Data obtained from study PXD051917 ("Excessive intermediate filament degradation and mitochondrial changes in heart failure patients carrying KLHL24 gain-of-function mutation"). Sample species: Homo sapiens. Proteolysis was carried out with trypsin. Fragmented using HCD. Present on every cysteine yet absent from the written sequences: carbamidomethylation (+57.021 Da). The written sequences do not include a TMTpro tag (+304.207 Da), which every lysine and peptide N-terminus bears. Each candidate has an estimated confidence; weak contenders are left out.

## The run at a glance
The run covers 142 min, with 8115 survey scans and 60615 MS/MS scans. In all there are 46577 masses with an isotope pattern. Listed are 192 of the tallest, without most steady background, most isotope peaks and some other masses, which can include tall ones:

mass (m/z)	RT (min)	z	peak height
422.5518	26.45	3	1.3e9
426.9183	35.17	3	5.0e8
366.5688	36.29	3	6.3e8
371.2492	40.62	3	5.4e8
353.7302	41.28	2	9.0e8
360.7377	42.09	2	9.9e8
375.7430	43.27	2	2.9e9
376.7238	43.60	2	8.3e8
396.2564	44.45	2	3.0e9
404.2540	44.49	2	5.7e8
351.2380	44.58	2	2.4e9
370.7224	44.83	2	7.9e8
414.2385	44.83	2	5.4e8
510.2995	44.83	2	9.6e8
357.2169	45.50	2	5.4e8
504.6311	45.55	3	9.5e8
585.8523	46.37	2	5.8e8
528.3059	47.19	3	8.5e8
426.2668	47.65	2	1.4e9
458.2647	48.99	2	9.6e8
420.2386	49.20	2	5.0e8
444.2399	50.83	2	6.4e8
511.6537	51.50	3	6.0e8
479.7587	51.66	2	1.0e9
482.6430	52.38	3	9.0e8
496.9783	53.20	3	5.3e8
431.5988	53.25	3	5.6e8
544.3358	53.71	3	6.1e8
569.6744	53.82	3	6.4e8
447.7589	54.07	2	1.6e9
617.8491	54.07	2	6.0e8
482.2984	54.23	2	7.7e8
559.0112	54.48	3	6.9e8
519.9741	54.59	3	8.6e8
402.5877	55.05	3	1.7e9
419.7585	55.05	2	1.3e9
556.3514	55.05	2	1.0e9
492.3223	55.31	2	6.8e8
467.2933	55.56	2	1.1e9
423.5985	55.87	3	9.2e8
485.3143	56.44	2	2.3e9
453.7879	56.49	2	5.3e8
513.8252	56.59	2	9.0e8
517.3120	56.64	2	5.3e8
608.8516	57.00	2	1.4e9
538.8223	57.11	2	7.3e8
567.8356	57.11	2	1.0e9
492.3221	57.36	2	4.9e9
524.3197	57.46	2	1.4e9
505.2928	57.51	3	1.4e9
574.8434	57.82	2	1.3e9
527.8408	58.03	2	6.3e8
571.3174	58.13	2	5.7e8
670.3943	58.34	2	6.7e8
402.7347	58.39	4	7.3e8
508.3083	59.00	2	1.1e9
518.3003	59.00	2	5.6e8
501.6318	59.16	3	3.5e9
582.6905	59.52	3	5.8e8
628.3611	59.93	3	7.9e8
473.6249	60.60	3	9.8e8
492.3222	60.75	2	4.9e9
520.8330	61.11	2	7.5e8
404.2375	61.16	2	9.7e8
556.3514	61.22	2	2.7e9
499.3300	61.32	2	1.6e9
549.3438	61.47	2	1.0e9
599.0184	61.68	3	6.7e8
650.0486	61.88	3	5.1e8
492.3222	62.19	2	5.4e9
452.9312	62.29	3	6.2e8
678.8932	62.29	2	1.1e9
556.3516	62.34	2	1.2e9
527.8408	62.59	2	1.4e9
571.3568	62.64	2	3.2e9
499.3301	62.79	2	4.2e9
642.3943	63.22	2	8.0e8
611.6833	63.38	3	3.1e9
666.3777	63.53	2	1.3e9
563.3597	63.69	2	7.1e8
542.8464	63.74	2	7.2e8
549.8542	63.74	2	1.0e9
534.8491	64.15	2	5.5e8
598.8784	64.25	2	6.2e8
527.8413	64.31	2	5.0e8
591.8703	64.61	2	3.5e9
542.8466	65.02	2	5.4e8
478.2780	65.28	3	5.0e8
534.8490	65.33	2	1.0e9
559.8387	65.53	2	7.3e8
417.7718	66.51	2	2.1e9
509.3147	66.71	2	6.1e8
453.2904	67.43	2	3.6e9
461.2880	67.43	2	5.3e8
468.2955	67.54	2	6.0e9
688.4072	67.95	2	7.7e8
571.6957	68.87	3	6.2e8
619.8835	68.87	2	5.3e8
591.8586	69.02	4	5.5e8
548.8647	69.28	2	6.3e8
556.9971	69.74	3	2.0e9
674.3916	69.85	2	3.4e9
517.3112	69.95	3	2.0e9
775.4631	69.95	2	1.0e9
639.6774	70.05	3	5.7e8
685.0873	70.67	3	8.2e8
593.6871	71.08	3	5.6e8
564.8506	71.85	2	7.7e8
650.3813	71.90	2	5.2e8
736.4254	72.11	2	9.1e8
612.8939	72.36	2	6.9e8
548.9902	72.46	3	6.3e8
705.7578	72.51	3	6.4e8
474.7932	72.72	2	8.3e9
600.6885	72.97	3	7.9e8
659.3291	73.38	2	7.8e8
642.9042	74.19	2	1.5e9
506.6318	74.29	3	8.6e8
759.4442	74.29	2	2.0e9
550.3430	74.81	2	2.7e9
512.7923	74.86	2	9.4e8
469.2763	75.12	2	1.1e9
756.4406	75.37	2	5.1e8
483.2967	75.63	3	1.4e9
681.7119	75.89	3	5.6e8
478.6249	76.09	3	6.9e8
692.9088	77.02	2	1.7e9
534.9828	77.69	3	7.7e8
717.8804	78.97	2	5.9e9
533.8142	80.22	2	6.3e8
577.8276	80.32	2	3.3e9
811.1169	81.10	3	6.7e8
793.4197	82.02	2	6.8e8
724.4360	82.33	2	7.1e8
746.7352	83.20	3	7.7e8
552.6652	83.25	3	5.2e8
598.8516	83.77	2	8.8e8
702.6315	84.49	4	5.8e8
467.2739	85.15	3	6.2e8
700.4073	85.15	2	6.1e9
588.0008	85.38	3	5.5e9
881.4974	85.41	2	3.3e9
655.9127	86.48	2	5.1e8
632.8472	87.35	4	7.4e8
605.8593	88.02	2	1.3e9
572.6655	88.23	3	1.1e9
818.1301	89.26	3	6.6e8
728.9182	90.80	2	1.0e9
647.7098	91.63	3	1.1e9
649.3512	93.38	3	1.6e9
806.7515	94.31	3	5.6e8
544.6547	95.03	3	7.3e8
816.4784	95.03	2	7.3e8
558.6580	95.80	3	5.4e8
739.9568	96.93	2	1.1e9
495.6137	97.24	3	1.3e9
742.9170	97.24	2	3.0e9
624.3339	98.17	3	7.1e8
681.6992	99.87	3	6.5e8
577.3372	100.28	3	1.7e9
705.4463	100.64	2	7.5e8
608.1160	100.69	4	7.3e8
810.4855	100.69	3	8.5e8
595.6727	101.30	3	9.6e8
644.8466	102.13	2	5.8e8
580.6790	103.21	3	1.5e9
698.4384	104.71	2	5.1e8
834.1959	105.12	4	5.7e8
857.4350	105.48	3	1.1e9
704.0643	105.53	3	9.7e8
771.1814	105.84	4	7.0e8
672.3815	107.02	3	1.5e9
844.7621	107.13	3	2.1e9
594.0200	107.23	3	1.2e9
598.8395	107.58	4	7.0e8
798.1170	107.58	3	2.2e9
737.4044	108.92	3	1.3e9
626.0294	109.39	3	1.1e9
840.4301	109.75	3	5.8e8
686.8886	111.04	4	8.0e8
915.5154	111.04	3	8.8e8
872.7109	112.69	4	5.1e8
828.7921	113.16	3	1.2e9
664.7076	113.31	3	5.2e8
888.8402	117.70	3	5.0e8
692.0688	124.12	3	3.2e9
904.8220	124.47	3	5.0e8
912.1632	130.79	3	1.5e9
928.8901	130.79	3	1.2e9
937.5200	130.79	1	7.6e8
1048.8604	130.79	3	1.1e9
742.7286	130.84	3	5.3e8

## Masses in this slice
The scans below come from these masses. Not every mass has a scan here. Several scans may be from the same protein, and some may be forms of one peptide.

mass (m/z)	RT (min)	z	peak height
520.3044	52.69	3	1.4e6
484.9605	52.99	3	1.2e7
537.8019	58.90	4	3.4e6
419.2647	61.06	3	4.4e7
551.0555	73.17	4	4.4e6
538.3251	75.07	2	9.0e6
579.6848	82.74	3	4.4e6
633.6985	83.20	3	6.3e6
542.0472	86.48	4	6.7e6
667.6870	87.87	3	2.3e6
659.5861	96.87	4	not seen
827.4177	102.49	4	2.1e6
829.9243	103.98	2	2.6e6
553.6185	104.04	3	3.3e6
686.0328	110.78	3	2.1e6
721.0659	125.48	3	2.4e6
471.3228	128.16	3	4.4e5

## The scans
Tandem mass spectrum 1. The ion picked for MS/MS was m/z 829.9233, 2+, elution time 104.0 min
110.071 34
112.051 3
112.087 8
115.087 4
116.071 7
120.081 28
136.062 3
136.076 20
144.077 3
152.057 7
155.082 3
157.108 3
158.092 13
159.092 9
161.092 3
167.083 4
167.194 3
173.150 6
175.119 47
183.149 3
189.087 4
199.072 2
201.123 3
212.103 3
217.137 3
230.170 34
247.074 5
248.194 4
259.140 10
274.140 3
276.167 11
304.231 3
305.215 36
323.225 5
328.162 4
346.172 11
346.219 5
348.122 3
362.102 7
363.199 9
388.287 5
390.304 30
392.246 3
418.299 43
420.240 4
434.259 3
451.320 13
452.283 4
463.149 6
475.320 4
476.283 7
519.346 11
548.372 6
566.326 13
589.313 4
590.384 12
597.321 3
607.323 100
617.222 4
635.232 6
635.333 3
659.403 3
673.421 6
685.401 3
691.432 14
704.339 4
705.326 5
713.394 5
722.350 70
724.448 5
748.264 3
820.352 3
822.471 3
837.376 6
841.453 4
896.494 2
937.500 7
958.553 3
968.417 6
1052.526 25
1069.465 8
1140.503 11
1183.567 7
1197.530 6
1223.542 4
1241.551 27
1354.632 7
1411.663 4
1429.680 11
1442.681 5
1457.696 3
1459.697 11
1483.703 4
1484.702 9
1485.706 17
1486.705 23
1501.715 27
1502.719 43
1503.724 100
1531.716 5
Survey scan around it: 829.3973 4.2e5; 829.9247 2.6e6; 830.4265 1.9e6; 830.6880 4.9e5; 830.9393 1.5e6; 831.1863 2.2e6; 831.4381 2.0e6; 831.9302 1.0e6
Best candidate: ITATMDDMLSTR (high)
From: AT-rich interactive domain-containing protein 1A (ARID1A, O14497)
Annotated peaks: 175.119 -> y1; 276.167 -> y2; 363.199 -> y3; 476.283 -> y4; 607.323 -> y5; 722.350 -> y6; 837.376 -> y7; 968.417 -> y8; 1069.465 -> y9; 1140.503 -> y10; 1241.551 -> y11; 418.299 -> b1; 519.346 -> b2; 590.384 -> b3; 691.432 -> b4; 822.471 -> b5; 937.500 -> b6; 1052.526 -> b7; 1183.567 -> b8; 157.108 -> y1-H2O; 158.092 -> y1-NH3; 259.140 -> y2-NH3; 346.172 -> y3-NH3; 589.313 -> y5-H2O; 704.339 -> y6-H2O; 705.326 -> y6-NH3; 820.352 -> y7-NH3; 1223.542 -> y11-H2O; 673.421 -> b4-H2O; 390.304 -> a1; 161.092 -> internal ST-CO; 189.087 -> internal ST; 201.123 -> internal LS; 247.074 -> internal MD; 274.140 -> internal TAT; 348.122 -> internal TMD; 362.102 -> internal MDD; 463.149 -> internal TMDD; 112.087 -> R-NH3 immonium; 305.215 -> tag ion
Likely interfering peptide: FNFQQTNEDELSFSKGDVIHVTR, charge 4, m/z 830.69; its peaks: 566.326 -> b2; 713.394 -> b3; 724.448 -> y6; 841.453 -> b4; 896.494 -> y8

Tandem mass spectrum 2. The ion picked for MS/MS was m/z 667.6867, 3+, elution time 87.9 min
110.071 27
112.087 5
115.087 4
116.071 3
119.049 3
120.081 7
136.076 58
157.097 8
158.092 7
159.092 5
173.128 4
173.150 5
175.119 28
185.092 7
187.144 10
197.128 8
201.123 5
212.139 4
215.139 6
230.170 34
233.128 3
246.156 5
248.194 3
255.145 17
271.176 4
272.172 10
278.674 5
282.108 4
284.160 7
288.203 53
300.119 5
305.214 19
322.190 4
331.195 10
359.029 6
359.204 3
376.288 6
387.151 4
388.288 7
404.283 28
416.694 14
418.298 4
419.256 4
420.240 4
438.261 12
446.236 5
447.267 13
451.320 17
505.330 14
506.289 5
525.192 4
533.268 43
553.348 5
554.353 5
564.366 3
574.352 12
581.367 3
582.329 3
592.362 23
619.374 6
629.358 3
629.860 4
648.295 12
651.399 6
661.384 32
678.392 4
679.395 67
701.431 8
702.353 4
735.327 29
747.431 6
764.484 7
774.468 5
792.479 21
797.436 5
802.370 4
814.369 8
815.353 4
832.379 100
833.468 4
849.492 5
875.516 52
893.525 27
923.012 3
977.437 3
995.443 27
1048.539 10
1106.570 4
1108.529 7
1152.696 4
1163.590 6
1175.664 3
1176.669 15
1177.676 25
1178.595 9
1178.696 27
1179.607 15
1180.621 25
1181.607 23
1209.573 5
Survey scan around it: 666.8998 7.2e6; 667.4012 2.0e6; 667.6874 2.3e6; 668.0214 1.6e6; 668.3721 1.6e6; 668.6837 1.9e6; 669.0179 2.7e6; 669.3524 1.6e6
Best candidate: VTSSITIYPSDSSSPR (high)
From: Leucine zipper protein 1 (LUZP1, Q86V48)
Annotated peaks: 175.119 -> y1; 272.172 -> y2; 359.204 -> y3; 446.236 -> y4; 533.268 -> y5; 648.295 -> y6; 735.327 -> y7; 832.379 -> y8; 416.694 -> y8^2+; 995.443 -> y9; 1108.529 -> y10; 1209.573 -> y11; 404.283 -> b1; 505.330 -> b2; 592.362 -> b3; 679.395 -> b4; 792.479 -> b5; 893.525 -> b6; 158.092 -> y1-NH3; 255.145 -> y2-NH3; 814.369 -> y8-H2O; 815.353 -> y8-NH3; 977.437 -> y9-H2O; 574.352 -> b3-H2O; 661.384 -> b4-H2O; 774.468 -> b5-H2O; 875.516 -> b6-H2O; 376.288 -> a1; 564.366 -> a3; 651.399 -> a4; 764.484 -> a5; 157.097 -> internal PS-CO; 173.128 -> internal SI-CO; 185.092 -> internal PS; 187.144 -> internal IT-CO; 197.128 -> internal IT-H2O; 201.123 -> internal SI; 215.139 -> internal IT; 282.108 -> internal PSD-H2O; 300.119 -> internal PSD; 387.151 -> internal PSDS; 112.087 -> R-NH3 immonium; 136.076 -> Y immonium; 305.214 -> tag ion
Likely interfering peptide: GSGIQWDLR, charge 2, m/z 668.37; its peaks: 288.203 -> y2; 506.289 -> b3; 619.374 -> b4; 747.431 -> b5; 1048.539 -> b7

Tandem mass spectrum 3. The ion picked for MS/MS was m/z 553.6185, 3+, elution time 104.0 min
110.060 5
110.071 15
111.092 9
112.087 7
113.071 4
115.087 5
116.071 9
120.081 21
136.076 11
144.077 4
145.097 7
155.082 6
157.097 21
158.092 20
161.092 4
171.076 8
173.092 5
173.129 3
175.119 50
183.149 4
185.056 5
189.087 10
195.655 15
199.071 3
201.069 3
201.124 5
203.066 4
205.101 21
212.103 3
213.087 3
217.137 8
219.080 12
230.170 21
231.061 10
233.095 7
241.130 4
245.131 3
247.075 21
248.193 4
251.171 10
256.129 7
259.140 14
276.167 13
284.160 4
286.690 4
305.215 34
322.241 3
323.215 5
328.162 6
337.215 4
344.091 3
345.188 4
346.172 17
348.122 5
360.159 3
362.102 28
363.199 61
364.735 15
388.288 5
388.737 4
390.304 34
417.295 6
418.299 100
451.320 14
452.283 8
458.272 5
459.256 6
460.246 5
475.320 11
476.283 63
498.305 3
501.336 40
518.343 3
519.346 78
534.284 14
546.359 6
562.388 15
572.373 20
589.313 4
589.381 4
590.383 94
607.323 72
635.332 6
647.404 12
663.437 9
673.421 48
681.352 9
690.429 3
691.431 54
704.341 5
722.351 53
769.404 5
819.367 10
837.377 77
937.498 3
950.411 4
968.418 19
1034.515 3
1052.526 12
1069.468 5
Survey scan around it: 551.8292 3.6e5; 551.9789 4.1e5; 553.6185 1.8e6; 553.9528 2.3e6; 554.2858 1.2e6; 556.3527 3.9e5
The same neutral mass as scan 1, at another charge and at about the same time. Shared peaks include that scan's y2, y3, y4, y5, y6, y7, y8 and y9.
Best candidate: ITATMDDMLSTR (high)
From: AT-rich interactive domain-containing protein 1A (ARID1A, O14497)
Annotated peaks: 175.119 -> y1; 276.167 -> y2; 363.199 -> y3; 476.283 -> y4; 607.323 -> y5; 722.351 -> y6; 837.377 -> y7; 968.418 -> y8; 1069.468 -> y9; 418.299 -> b1; 519.346 -> b2; 590.383 -> b3; 691.431 -> b4; 937.498 -> b6; 1052.526 -> b7; 158.092 -> y1-NH3; 259.140 -> y2-NH3; 345.188 -> y3-H2O; 346.172 -> y3-NH3; 458.272 -> y4-H2O; 459.256 -> y4-NH3; 589.313 -> y5-H2O; 704.341 -> y6-H2O; 819.367 -> y7-H2O; 950.411 -> y8-H2O; 501.336 -> b2-H2O; 572.373 -> b3-H2O; 673.421 -> b4-H2O; 1034.515 -> b7-H2O; 390.304 -> a1; 562.388 -> a3; 663.437 -> a4; 145.097 -> internal TA-CO; 155.082 -> internal TA-H2O; 161.092 -> internal ST-CO; 171.076 -> internal ST-H2O; 173.092 -> internal TA; 173.129 -> internal LS-CO; 189.087 -> internal ST; 201.124 -> internal LS; 203.066 -> internal DD-CO; 205.101 -> internal TM-CO; 217.137 -> internal ML-CO; 219.080 -> internal MD-CO; 231.061 -> internal DD; 233.095 -> internal TM; 245.131 -> internal ML; 247.075 -> internal MD; 348.122 -> internal TMD; 360.159 -> internal DML; 362.102 -> internal MDD; 112.087 -> R-NH3 immonium; 305.215 -> tag ion

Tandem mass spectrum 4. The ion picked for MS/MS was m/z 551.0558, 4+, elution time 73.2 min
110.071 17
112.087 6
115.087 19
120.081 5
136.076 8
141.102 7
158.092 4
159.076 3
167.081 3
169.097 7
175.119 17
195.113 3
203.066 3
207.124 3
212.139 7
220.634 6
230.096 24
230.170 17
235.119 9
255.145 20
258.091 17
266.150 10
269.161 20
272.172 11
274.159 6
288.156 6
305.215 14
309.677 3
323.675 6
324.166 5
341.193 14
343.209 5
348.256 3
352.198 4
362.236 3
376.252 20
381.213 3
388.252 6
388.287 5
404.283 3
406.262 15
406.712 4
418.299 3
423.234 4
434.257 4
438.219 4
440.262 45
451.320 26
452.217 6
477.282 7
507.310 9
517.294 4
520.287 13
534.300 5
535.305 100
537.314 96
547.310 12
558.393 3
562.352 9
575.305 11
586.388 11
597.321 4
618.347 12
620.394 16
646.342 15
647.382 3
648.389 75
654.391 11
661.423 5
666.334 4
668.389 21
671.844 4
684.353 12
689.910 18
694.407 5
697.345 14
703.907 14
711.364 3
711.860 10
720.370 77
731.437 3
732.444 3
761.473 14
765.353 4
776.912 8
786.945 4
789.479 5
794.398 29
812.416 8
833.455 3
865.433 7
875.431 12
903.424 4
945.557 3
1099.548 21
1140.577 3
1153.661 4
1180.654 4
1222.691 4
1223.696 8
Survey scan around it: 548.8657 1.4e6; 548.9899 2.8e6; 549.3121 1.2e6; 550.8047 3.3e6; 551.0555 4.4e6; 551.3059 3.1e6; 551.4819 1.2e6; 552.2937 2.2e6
Best candidate: TELLPSRPHAPCPPAPR via the M+1 peak (high)
From: AT-rich interactive domain-containing protein 1A (ARID1A, O14497)
Annotated peaks: 175.119 -> y1; 272.172 -> y2; 343.209 -> y3; 440.262 -> y4; 220.634 -> y4^2+; 537.314 -> y5; 269.161 -> y5^2+; 697.345 -> y6; 794.398 -> y7; 865.433 -> y8; 1099.548 -> y10; 671.844 -> y12^2+; 720.370 -> y13^2+; 776.912 -> y14^2+; 833.455 -> y15^2+; 406.262 -> b1; 535.305 -> b2; 648.389 -> b3; 761.473 -> b4; 945.557 -> b6; 668.389 -> b9^2+; 703.907 -> b10^2+; 158.092 -> y1-NH3; 255.145 -> y2-NH3; 423.234 -> y4-NH3; 520.287 -> y5-NH3; 711.364 -> y13-H2O^2+; 711.860 -> y13-NH3^2+; 517.294 -> b2-H2O; 507.310 -> a2; 620.394 -> a3; 141.102 -> internal AP-CO; 169.097 -> internal AP; 195.113 -> internal PP; 207.124 -> internal PH-CO; 230.096 -> internal PC-CO; 235.119 -> internal PH; 258.091 -> internal PC; 266.150 -> internal PPA; 341.193 -> internal PSR; 575.305 -> internal PSRPH; 646.342 -> internal PSRPHA; 110.071 -> H immonium; 112.087 -> R-NH3 immonium; 305.215 -> tag ion

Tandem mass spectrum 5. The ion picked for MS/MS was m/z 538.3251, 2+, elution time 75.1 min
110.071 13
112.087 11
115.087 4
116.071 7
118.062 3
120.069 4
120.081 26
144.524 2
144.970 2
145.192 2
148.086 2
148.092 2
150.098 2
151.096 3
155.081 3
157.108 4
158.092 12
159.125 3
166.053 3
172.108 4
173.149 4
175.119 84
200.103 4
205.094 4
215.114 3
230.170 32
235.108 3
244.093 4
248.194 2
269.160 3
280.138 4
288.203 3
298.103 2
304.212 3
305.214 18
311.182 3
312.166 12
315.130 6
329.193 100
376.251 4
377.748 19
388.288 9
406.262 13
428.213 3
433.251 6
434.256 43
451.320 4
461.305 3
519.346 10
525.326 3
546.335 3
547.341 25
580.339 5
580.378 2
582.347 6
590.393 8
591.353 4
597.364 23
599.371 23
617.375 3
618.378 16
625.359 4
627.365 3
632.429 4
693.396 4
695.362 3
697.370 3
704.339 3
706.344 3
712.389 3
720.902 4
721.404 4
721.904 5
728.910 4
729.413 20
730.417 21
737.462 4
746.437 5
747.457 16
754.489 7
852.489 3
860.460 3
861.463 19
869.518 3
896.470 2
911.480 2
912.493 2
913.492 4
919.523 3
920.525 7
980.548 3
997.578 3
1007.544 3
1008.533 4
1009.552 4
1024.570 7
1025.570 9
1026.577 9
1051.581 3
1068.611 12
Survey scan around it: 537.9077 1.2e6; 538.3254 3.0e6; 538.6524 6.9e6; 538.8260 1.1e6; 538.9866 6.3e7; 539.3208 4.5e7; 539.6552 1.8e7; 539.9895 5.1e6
Best candidate: TLLDPGR (medium)
From: AT-rich interactive domain-containing protein 1A (ARID1A, O14497), if the peptide is right
Annotated peaks: 175.119 -> y1; 329.193 -> y3; 406.262 -> b1; 519.346 -> b2; 632.429 -> b3; 747.457 -> b4; 157.108 -> y1-H2O; 158.092 -> y1-NH3; 215.114 -> y2-NH3; 311.182 -> y3-H2O; 312.166 -> y3-NH3; 112.087 -> R-NH3 immonium; 305.214 -> tag ion

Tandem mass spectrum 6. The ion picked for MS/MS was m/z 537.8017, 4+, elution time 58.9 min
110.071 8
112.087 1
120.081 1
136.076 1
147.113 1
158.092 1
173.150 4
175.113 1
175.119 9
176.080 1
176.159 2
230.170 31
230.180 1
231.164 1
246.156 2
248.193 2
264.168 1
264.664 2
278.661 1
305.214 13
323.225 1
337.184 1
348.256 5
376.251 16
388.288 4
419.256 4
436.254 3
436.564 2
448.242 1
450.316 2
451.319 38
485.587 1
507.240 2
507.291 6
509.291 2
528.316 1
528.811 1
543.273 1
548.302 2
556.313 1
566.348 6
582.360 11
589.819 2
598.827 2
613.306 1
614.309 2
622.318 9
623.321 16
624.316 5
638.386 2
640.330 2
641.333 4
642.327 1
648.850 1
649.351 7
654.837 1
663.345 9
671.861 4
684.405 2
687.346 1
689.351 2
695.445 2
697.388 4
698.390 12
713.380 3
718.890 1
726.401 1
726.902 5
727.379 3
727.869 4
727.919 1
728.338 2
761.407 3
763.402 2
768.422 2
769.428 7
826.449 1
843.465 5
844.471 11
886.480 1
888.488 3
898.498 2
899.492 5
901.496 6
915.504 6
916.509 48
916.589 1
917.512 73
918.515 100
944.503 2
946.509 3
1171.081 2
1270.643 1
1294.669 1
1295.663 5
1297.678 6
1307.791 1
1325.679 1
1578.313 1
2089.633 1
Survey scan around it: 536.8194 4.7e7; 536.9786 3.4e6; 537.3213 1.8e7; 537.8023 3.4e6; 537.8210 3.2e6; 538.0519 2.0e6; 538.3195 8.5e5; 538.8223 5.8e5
Best candidate: NHSQRPATEQLMK (fairly high)
From: TRAF2 and NCK-interacting protein kinase (TNIK, Q9UKE5)
Annotated peaks: 451.319 -> y1; 582.360 -> y2; 695.445 -> y3; 419.256 -> b1; 556.313 -> b2; 278.661 -> b2^2+; 548.302 -> b7^2+; 598.827 -> b8^2+; 1325.679 -> b9; 663.345 -> b9^2+; 727.379 -> b10^2+; 589.819 -> b8-H2O^2+; 654.837 -> b9-NH3^2+; 528.316 -> a2; 110.071 -> H immonium; 112.087 -> R-NH3 immonium; 305.214 -> tag ion

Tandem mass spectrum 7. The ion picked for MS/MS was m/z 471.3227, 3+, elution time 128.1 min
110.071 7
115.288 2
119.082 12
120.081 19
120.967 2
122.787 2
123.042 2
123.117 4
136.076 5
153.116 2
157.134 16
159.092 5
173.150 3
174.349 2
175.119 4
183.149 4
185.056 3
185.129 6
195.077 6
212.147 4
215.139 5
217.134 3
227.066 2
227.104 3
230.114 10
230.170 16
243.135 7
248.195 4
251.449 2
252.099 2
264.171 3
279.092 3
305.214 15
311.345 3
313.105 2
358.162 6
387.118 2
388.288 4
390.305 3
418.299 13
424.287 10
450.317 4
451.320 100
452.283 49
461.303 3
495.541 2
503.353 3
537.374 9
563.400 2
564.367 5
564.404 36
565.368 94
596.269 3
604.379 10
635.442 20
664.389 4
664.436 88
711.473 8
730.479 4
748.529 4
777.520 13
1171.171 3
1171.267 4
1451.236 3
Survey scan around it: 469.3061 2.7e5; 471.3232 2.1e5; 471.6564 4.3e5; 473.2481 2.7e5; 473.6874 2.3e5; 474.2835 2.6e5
Best candidate: FLVIALK (high)
From: TRAF2 and NCK-interacting protein kinase (TNIK, Q9UKE5) (or a close relative)
Annotated peaks: 451.320 -> y1; 564.404 -> y2; 635.442 -> y3; 748.529 -> y4; 452.283 -> b1; 565.368 -> b2; 664.436 -> b3; 777.520 -> b4; 424.287 -> a1; 537.374 -> a2; 157.134 -> internal IA-CO; 185.129 -> internal IA; 120.081 -> F immonium; 305.214 -> tag ion

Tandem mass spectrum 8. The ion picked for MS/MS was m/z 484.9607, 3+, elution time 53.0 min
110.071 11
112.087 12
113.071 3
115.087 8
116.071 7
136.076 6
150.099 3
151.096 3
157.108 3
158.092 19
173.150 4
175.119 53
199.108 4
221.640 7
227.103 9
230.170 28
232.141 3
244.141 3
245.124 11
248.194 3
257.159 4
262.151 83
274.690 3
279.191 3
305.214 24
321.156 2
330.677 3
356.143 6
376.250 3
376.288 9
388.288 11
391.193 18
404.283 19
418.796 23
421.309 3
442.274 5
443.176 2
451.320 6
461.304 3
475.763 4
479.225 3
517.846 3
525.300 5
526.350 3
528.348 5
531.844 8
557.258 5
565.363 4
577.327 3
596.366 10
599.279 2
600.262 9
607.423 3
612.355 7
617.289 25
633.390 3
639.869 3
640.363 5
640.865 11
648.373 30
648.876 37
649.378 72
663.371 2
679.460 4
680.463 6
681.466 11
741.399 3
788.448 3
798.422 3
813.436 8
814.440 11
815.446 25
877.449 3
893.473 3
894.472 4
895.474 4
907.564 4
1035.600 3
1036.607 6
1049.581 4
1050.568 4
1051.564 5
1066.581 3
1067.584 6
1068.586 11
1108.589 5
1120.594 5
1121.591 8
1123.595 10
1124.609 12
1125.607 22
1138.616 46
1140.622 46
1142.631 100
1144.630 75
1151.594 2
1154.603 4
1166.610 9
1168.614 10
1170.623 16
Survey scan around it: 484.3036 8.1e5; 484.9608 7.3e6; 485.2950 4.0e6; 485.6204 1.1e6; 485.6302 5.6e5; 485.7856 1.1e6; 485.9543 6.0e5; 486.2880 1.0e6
Best candidate: VKPEESR (high)
From: TRAF2 and NCK-interacting protein kinase (TNIK, Q9UKE5)
Annotated peaks: 175.119 -> y1; 262.151 -> y2; 391.193 -> y3; 617.289 -> y5; 1049.581 -> y6; 525.300 -> y6^2+; 404.283 -> b1; 418.796 -> b2^2+; 531.844 -> b4^2+; 596.366 -> b5^2+; 157.108 -> y1-H2O; 158.092 -> y1-NH3; 244.141 -> y2-H2O; 245.124 -> y2-NH3; 599.279 -> y5-H2O; 600.262 -> y5-NH3; 376.288 -> a1; 356.143 -> internal PEE; 443.176 -> internal PEES; 788.448 -> internal KPEE; 112.087 -> R-NH3 immonium; 305.214 -> tag ion

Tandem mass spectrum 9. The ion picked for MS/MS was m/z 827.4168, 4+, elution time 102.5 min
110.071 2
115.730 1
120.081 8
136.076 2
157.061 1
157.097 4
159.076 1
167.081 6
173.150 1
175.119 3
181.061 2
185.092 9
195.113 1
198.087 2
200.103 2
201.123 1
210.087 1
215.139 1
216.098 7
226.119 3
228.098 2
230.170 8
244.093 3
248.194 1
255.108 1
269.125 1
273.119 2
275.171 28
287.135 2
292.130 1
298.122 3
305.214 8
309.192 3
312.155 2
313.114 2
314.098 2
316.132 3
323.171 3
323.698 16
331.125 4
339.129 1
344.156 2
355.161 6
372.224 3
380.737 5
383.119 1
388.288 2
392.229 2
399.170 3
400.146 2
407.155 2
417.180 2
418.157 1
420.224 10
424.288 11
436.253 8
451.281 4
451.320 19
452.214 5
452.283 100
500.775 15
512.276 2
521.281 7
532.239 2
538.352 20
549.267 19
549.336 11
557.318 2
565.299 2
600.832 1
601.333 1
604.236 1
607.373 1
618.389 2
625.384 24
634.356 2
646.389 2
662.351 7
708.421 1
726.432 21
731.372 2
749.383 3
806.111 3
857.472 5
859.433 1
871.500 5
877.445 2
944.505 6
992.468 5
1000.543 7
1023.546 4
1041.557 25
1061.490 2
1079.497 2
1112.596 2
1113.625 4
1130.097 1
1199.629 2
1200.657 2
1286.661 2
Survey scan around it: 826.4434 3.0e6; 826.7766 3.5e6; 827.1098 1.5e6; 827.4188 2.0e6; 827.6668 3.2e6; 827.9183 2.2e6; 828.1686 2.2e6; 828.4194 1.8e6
Best candidate: FPPPQELSQDSFGSQASSAPSMTSSK (high)
From: AT-rich interactive domain-containing protein 1A (ARID1A, O14497)
Annotated peaks: 451.320 -> y1; 538.352 -> y2; 625.384 -> y3; 726.432 -> y4; 857.472 -> y5; 944.505 -> y6; 1041.557 -> y7; 521.281 -> y7^2+; 1112.596 -> y8; 1199.629 -> y9; 1286.661 -> y10; 452.283 -> b1; 549.336 -> b2; 646.389 -> b3; 871.500 -> b5; 1000.543 -> b6; 1113.625 -> b7; 1200.657 -> b8; 607.373 -> y3-H2O; 708.421 -> y4-H2O; 1023.546 -> y7-H2O; 512.276 -> y7-H2O^2+; 424.288 -> a1; 618.389 -> a3; 157.097 -> internal PS-CO; 159.076 -> internal AS; 167.081 -> internal PS-H2O; 185.092 -> internal PS; 195.113 -> internal PP; 198.087 -> internal SQ-H2O; 200.103 -> internal QA; 201.123 -> internal LS; 216.098 -> internal SQ; 226.119 -> internal PQ; 244.093 -> internal QD; 255.108 -> internal GSQ-H2O; 269.125 -> internal SQA-H2O; 273.119 -> internal GSQ; 287.135 -> internal SQA; 292.130 -> internal SFG; 298.122 -> internal PSM-H2O; 313.114 -> internal SQD-H2O; 316.132 -> internal PSM; 323.171 -> internal PPQ; 331.125 -> internal SQD; 344.156 -> internal GSQA; 355.161 -> internal PQE; 407.155 -> internal DSFG; 417.180 -> internal PSMT; 418.157 -> internal SQDS; 420.224 -> internal PPPQ; 452.214 -> internal PPQE; 549.267 -> internal PPPQE; 565.299 -> internal PPQEL; 662.351 -> internal PPPQEL; 120.081 -> F immonium; 305.214 -> tag ion

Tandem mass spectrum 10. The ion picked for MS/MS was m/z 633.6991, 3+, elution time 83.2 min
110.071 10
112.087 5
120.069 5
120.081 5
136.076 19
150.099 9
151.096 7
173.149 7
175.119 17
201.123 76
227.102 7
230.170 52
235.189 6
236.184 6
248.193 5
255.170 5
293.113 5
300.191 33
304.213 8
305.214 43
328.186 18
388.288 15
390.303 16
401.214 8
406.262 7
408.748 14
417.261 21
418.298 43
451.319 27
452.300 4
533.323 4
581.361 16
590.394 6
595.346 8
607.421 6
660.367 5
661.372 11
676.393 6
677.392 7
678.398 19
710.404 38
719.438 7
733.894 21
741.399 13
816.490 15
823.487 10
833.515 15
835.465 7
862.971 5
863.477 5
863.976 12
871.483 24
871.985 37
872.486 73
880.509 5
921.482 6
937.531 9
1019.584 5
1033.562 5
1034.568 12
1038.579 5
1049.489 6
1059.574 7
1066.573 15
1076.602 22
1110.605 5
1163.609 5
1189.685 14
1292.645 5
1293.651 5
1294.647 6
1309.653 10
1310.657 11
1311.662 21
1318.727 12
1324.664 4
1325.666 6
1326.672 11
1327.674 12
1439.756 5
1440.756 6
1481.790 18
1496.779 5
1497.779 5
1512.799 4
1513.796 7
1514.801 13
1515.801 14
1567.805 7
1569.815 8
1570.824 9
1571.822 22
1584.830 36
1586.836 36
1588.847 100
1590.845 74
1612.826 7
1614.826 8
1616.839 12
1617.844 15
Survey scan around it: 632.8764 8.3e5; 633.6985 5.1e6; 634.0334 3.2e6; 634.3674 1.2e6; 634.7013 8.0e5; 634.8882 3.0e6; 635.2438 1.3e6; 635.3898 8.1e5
Best candidate: LYELGGEPERK (high)
From: AT-rich interactive domain-containing protein 1A (ARID1A, O14497)
Annotated peaks: 451.319 -> y1; 607.421 -> y2; 304.213 -> y2^2+; 833.515 -> y4; 417.261 -> y4^2+; 1019.584 -> y6; 1076.602 -> y7; 1189.685 -> y8; 595.346 -> y8^2+; 1318.727 -> y9; 1481.790 -> y10; 741.399 -> y10^2+; 418.298 -> b1; 581.361 -> b2; 710.404 -> b3; 823.487 -> b4; 880.509 -> b5; 937.531 -> b6; 1066.573 -> b7; 590.394 -> y2-NH3; 719.438 -> y3-NH3; 816.490 -> y4-NH3; 408.748 -> y4-NH3^2+; 1059.574 -> y7-NH3; 390.303 -> a1; 1038.579 -> a7; 112.087 -> R-NH3 immonium; 136.076 -> Y immonium; 305.214 -> tag ion

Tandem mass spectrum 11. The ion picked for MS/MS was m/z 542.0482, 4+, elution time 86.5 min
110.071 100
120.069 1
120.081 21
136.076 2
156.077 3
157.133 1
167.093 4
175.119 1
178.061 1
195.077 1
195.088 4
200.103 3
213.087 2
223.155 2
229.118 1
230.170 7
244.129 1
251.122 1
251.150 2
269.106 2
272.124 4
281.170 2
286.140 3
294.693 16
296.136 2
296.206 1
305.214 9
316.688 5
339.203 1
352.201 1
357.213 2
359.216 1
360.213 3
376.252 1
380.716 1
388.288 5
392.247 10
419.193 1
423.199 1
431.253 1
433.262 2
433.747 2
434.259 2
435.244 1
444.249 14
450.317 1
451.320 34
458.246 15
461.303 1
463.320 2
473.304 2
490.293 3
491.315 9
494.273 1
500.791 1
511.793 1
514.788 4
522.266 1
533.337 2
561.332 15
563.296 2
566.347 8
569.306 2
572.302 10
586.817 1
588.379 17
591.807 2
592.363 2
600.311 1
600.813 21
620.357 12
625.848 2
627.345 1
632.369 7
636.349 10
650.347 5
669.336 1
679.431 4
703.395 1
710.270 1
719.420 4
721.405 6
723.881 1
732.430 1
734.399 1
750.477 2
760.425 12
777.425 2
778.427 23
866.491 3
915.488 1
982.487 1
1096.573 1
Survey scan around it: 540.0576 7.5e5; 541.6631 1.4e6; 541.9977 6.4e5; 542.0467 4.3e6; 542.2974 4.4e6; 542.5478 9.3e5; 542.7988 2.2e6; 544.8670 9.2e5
Best candidate: SVETGHLDGVFMHK (high)
From: TRAF2 and NCK-interacting protein kinase (TNIK, Q9UKE5) (or a close relative)
Annotated peaks: 451.320 -> y1; 588.379 -> y2; 294.693 -> y2^2+; 719.420 -> y3; 360.213 -> y3^2+; 866.491 -> y4; 433.747 -> y4^2+; 511.793 -> y6^2+; 569.306 -> y7^2+; 625.848 -> y8^2+; 392.247 -> b1; 491.315 -> b2; 620.357 -> b3; 721.405 -> b4; 778.427 -> b5; 915.488 -> b6; 458.246 -> b6^2+; 514.788 -> b7^2+; 572.302 -> b8^2+; 600.813 -> b9^2+; 650.347 -> b10^2+; 723.881 -> b11^2+; 473.304 -> b2-H2O; 703.395 -> b4-H2O; 563.296 -> b8-H2O^2+; 591.807 -> b9-H2O^2+; 463.320 -> a2; 592.363 -> a3; 167.093 -> internal GH-CO; 195.088 -> internal GH; 223.155 -> internal HL-CO; 229.118 -> internal VE; 251.150 -> internal HL; 269.106 -> internal MH; 272.124 -> internal DGV; 286.140 -> internal LDG; 296.136 -> internal TGH; 419.193 -> internal DGVF; 423.199 -> internal GHLD; 110.071 -> H immonium; 120.081 -> F immonium; 305.214 -> tag ion

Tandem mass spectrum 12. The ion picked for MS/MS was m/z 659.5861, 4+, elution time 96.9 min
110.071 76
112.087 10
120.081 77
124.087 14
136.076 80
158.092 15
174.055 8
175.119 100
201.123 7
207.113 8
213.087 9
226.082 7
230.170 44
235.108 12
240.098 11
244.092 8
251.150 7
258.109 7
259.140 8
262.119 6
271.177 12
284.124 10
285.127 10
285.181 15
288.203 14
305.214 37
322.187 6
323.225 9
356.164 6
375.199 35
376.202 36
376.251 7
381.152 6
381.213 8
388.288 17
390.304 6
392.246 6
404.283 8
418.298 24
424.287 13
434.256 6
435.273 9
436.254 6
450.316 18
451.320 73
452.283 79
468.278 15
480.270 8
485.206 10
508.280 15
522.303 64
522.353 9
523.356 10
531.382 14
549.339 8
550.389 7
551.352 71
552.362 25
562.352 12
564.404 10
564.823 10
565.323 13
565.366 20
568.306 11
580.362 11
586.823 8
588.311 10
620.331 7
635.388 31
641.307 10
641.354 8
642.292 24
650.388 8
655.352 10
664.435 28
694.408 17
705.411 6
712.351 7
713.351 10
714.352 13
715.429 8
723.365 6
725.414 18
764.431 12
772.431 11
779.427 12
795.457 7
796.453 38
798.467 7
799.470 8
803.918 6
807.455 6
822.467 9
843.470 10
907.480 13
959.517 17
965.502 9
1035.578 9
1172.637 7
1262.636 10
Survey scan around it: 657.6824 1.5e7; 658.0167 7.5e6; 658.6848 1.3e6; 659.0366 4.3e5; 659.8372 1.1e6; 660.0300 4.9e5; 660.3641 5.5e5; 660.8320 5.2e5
Best candidate: FVLQDGAHHM[Oxidation]VDSNEISFIR (high)
From: Elongation factor G, mitochondrial (GFM1, Q96RP9)
Annotated peaks: 175.119 -> y1; 288.203 -> y2; 435.273 -> y3; 522.303 -> y4; 635.388 -> y5; 764.431 -> y6; 965.502 -> y8; 452.283 -> b1; 551.352 -> b2; 664.435 -> b3; 1035.578 -> b7; 1172.637 -> b8; 586.823 -> b8^2+; 655.352 -> b9^2+; 158.092 -> y1-NH3; 271.177 -> y2-NH3; 1262.636 -> y11-CH4SO; 424.287 -> a1; 523.356 -> a2; 244.092 -> internal DGA; 381.152 -> internal DGAH; 110.071 -> H immonium; 112.087 -> R-NH3 immonium; 120.081 -> F immonium; 305.214 -> tag ion
Likely interfering peptide: FLEQQNAALAAEVNR, charge 3, m/z 660.03; its peaks: 565.366 -> b2; 588.311 -> y5; 694.408 -> b3; 772.431 -> y7; 822.467 -> b4; 843.470 -> y8

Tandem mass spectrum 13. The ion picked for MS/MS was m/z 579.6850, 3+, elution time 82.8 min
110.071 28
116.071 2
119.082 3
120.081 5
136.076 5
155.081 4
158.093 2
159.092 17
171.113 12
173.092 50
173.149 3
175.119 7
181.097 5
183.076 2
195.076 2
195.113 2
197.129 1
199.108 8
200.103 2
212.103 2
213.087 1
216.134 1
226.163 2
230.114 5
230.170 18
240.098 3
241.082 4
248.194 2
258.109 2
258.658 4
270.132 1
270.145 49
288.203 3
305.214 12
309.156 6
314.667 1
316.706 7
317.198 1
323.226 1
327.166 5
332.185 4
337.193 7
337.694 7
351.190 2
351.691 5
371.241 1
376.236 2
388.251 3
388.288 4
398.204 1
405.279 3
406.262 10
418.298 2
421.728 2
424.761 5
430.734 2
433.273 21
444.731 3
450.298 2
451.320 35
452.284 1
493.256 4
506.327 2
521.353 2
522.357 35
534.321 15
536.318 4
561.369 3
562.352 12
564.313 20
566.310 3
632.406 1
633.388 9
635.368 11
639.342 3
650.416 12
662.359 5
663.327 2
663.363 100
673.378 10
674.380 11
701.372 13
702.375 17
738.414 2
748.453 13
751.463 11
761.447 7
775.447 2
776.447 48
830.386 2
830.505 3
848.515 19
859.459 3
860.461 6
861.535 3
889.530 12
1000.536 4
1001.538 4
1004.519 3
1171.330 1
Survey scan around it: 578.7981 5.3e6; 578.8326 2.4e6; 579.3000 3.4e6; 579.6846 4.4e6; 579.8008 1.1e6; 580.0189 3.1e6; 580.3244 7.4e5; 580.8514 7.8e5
Best candidate: TQEIIPTQAK (high)
From: Conserved oligomeric Golgi complex subunit 1 (COG1, Q8WTW3)
Annotated peaks: 451.320 -> y1; 226.163 -> y1^2+; 522.357 -> y2; 650.416 -> y3; 751.463 -> y4; 376.236 -> y4^2+; 848.515 -> y5; 424.761 -> y5^2+; 406.262 -> b1; 534.321 -> b2; 663.363 -> b3; 776.447 -> b4; 889.530 -> b5; 632.406 -> y3-H2O; 633.388 -> y3-NH3; 317.198 -> y3-NH3^2+; 830.505 -> y5-H2O; 506.327 -> a2; 635.368 -> a3; 748.453 -> a4; 861.535 -> a5; 309.156 -> internal PTQ-H2O; 327.166 -> internal PTQ; 398.204 -> internal PTQA; 305.214 -> tag ion

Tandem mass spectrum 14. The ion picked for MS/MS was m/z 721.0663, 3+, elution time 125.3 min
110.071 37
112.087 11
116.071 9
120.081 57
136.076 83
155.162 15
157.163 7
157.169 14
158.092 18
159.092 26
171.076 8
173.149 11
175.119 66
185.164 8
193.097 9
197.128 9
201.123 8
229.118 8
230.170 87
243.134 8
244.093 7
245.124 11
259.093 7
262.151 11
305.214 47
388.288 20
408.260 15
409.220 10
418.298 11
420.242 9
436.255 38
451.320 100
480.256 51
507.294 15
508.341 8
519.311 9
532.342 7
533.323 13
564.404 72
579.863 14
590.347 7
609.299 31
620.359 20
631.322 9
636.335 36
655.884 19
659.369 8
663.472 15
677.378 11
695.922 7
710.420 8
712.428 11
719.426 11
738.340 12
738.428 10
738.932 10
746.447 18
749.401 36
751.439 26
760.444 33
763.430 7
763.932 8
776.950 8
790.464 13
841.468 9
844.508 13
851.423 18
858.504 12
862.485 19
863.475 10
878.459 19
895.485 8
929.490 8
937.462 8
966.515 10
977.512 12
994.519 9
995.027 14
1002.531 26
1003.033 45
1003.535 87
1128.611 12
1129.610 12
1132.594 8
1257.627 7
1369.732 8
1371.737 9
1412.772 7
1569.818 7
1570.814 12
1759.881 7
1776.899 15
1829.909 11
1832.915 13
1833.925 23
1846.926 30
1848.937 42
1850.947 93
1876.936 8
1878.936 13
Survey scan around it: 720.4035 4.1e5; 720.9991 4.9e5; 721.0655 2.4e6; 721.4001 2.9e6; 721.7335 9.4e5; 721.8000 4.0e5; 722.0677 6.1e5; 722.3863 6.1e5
Best candidate: MAELEKLEEAFSR (high)
From: Leucine zipper protein 1 (LUZP1, Q86V48)
Annotated peaks: 175.119 -> y1; 262.151 -> y2; 409.220 -> y3; 480.256 -> y4; 609.299 -> y5; 738.340 -> y6; 851.423 -> y7; 1412.772 -> y9; 763.430 -> y10^2+; 863.475 -> y12^2+; 436.255 -> b1; 507.294 -> b2; 636.335 -> b3; 878.459 -> b5; 655.884 -> b6^2+; 712.428 -> b7^2+; 776.950 -> b8^2+; 841.468 -> b9^2+; 158.092 -> y1-NH3; 245.124 -> y2-NH3; 408.260 -> a1; 112.087 -> R-NH3 immonium; 120.081 -> F immonium; 305.214 -> tag ion; 763.932 -> y10^2+ isotope
Likely interfering peptide: IDGSLVIRPYTPVTSDEDQGYVDLVIK, charge 5, m/z 721.00; its peaks: 451.320 -> y1; 533.323 -> b2; 564.404 -> y2; 590.347 -> b3; 663.472 -> y3; 677.378 -> b4; 790.464 -> b5

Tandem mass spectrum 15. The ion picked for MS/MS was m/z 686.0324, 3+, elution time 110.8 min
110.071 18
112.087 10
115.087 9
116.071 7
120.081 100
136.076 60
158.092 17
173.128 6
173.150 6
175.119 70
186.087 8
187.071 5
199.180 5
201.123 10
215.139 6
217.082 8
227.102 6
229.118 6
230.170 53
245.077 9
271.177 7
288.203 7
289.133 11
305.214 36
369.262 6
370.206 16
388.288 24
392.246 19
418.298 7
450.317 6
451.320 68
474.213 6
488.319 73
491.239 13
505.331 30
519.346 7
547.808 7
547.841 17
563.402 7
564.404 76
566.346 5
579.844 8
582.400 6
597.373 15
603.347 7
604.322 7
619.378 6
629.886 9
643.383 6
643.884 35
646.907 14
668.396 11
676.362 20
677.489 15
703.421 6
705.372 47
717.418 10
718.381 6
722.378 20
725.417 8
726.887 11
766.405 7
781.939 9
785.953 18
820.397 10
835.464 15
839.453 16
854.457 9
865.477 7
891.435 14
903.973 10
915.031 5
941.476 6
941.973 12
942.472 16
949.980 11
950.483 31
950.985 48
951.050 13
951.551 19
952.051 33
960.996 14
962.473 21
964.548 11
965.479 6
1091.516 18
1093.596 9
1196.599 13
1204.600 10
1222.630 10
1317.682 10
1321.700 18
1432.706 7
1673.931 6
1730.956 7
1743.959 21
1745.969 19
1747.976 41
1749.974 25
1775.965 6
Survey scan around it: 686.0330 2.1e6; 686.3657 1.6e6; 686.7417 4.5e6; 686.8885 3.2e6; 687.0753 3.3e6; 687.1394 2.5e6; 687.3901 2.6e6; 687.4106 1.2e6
Best candidate: YRDLIEAADTIGQMR (high)
From: Conserved oligomeric Golgi complex subunit 1 (COG1, Q8WTW3)
Annotated peaks: 175.119 -> y1; 491.239 -> y4; 604.322 -> y5; 705.372 -> y6; 820.397 -> y7; 891.435 -> y8; 962.473 -> y9; 1091.516 -> y10; 1204.600 -> y11; 1317.682 -> y12; 1432.706 -> y13; 370.206 -> b3^2+; 547.808 -> b6^2+; 676.362 -> b9^2+; 726.887 -> b10^2+; 158.092 -> y1-NH3; 289.133 -> y2-NH3; 474.213 -> y4-NH3; 722.378 -> b3-NH3; 835.464 -> b4-NH3; 112.087 -> R-NH3 immonium; 136.076 -> Y immonium; 305.214 -> tag ion
Likely interfering peptide: KVEEVVYDLSIR, charge 3, m/z 686.74; its peaks: 288.203 -> y2; 488.319 -> y4; 603.347 -> y5; 766.405 -> y6; 865.477 -> y7; 964.548 -> y8; 1093.596 -> y9; 1222.630 -> y10; 1321.700 -> y11

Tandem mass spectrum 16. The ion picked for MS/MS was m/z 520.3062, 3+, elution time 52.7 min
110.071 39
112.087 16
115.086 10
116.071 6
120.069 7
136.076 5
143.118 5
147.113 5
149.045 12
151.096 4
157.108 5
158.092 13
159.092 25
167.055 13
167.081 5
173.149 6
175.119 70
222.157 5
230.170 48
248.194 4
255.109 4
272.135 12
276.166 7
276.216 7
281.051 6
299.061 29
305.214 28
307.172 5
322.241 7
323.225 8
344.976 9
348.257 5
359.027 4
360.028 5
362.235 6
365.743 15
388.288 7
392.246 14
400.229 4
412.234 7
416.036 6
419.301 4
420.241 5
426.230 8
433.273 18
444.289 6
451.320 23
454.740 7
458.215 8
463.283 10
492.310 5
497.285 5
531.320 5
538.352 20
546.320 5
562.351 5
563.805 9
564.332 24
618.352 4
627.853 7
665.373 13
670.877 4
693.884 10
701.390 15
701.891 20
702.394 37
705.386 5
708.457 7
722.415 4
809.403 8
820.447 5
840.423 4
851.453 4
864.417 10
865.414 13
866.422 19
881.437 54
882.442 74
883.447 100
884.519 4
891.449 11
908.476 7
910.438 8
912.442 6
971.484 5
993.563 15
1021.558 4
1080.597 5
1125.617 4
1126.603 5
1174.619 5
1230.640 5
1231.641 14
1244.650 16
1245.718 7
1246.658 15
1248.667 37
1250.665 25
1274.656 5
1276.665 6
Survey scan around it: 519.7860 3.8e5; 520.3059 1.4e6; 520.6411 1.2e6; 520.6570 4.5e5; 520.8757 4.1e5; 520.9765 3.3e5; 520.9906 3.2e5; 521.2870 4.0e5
Best candidate: RSSSEGLSK (fairly high)
From: Leucine zipper protein 1 (LUZP1, Q86V48)
Annotated peaks: 451.320 -> y1; 538.352 -> y2; 708.457 -> y4; 722.415 -> b4; 851.453 -> b5; 426.230 -> b5^2+; 908.476 -> b6; 454.740 -> b6^2+; 1021.558 -> b7; 497.285 -> y7-H2O^2+; 531.320 -> b2-NH3; 618.352 -> b3-NH3; 705.386 -> b4-NH3; 891.449 -> b6-NH3; 993.563 -> a7; 112.087 -> R-NH3 immonium; 305.214 -> tag ion

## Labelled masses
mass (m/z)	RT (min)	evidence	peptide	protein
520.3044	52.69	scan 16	RSSSEGLSK	LUZP1
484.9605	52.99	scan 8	VKPEESR	TNIK
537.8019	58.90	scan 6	NHSQRPATEQLMK	TNIK
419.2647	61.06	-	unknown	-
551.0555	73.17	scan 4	TELLPSRPHAPCPPAPR via the M+1 peak	ARID1A
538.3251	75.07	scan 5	TLLDPGR (uncertain)	ARID1A, if the peptide is right
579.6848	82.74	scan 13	TQEIIPTQAK	COG1
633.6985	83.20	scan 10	LYELGGEPERK	ARID1A
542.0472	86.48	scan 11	SVETGHLDGVFMHK	TNIK (or a close relative)
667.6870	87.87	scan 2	VTSSITIYPSDSSSPR	LUZP1
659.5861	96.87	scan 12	FVLQDGAHHM[Oxidation]VDSNEISFIR	GFM1
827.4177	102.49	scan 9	FPPPQELSQDSFGSQASSAPSMTSSK	ARID1A
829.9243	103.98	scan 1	ITATMDDMLSTR	ARID1A
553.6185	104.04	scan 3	ITATMDDMLSTR	ARID1A
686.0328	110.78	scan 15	YRDLIEAADTIGQMR	COG1
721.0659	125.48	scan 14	MAELEKLEEAFSR	LUZP1
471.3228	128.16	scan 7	FLVIALK	TNIK (or a close relative)

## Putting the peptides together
- Scans 1, 3, 4, 9 and 10: 4 peptides of AT-rich interactive domain-containing protein 1A (ARID1A, O14497). These scans cover residues 597-622, 1011-1021, 1863-1879 and 1907-1918 of its 2285 residues. Scan 5 may belong here too.
- Scans 2, 14 and 16: 3 peptides of Leucine zipper protein 1 (LUZP1, Q86V48). These scans cover residues 117-129, 572-580 and 792-807 of its 1076 residues.
- Scans 6, 7, 8 and 11: 4 peptides of TRAF2 and NCK-interacting protein kinase (TNIK, Q9UKE5). These scans cover residues 273-285, 779-785, 1157-1163 and 1306-1319 of its 1360 residues. 2 of the peptides could also come from a close relative.
- Scans 13 and 15: 2 peptides of Conserved oligomeric Golgi complex subunit 1 (COG1, Q8WTW3). These scans cover residues 56-70 and 657-666 of its 980 residues.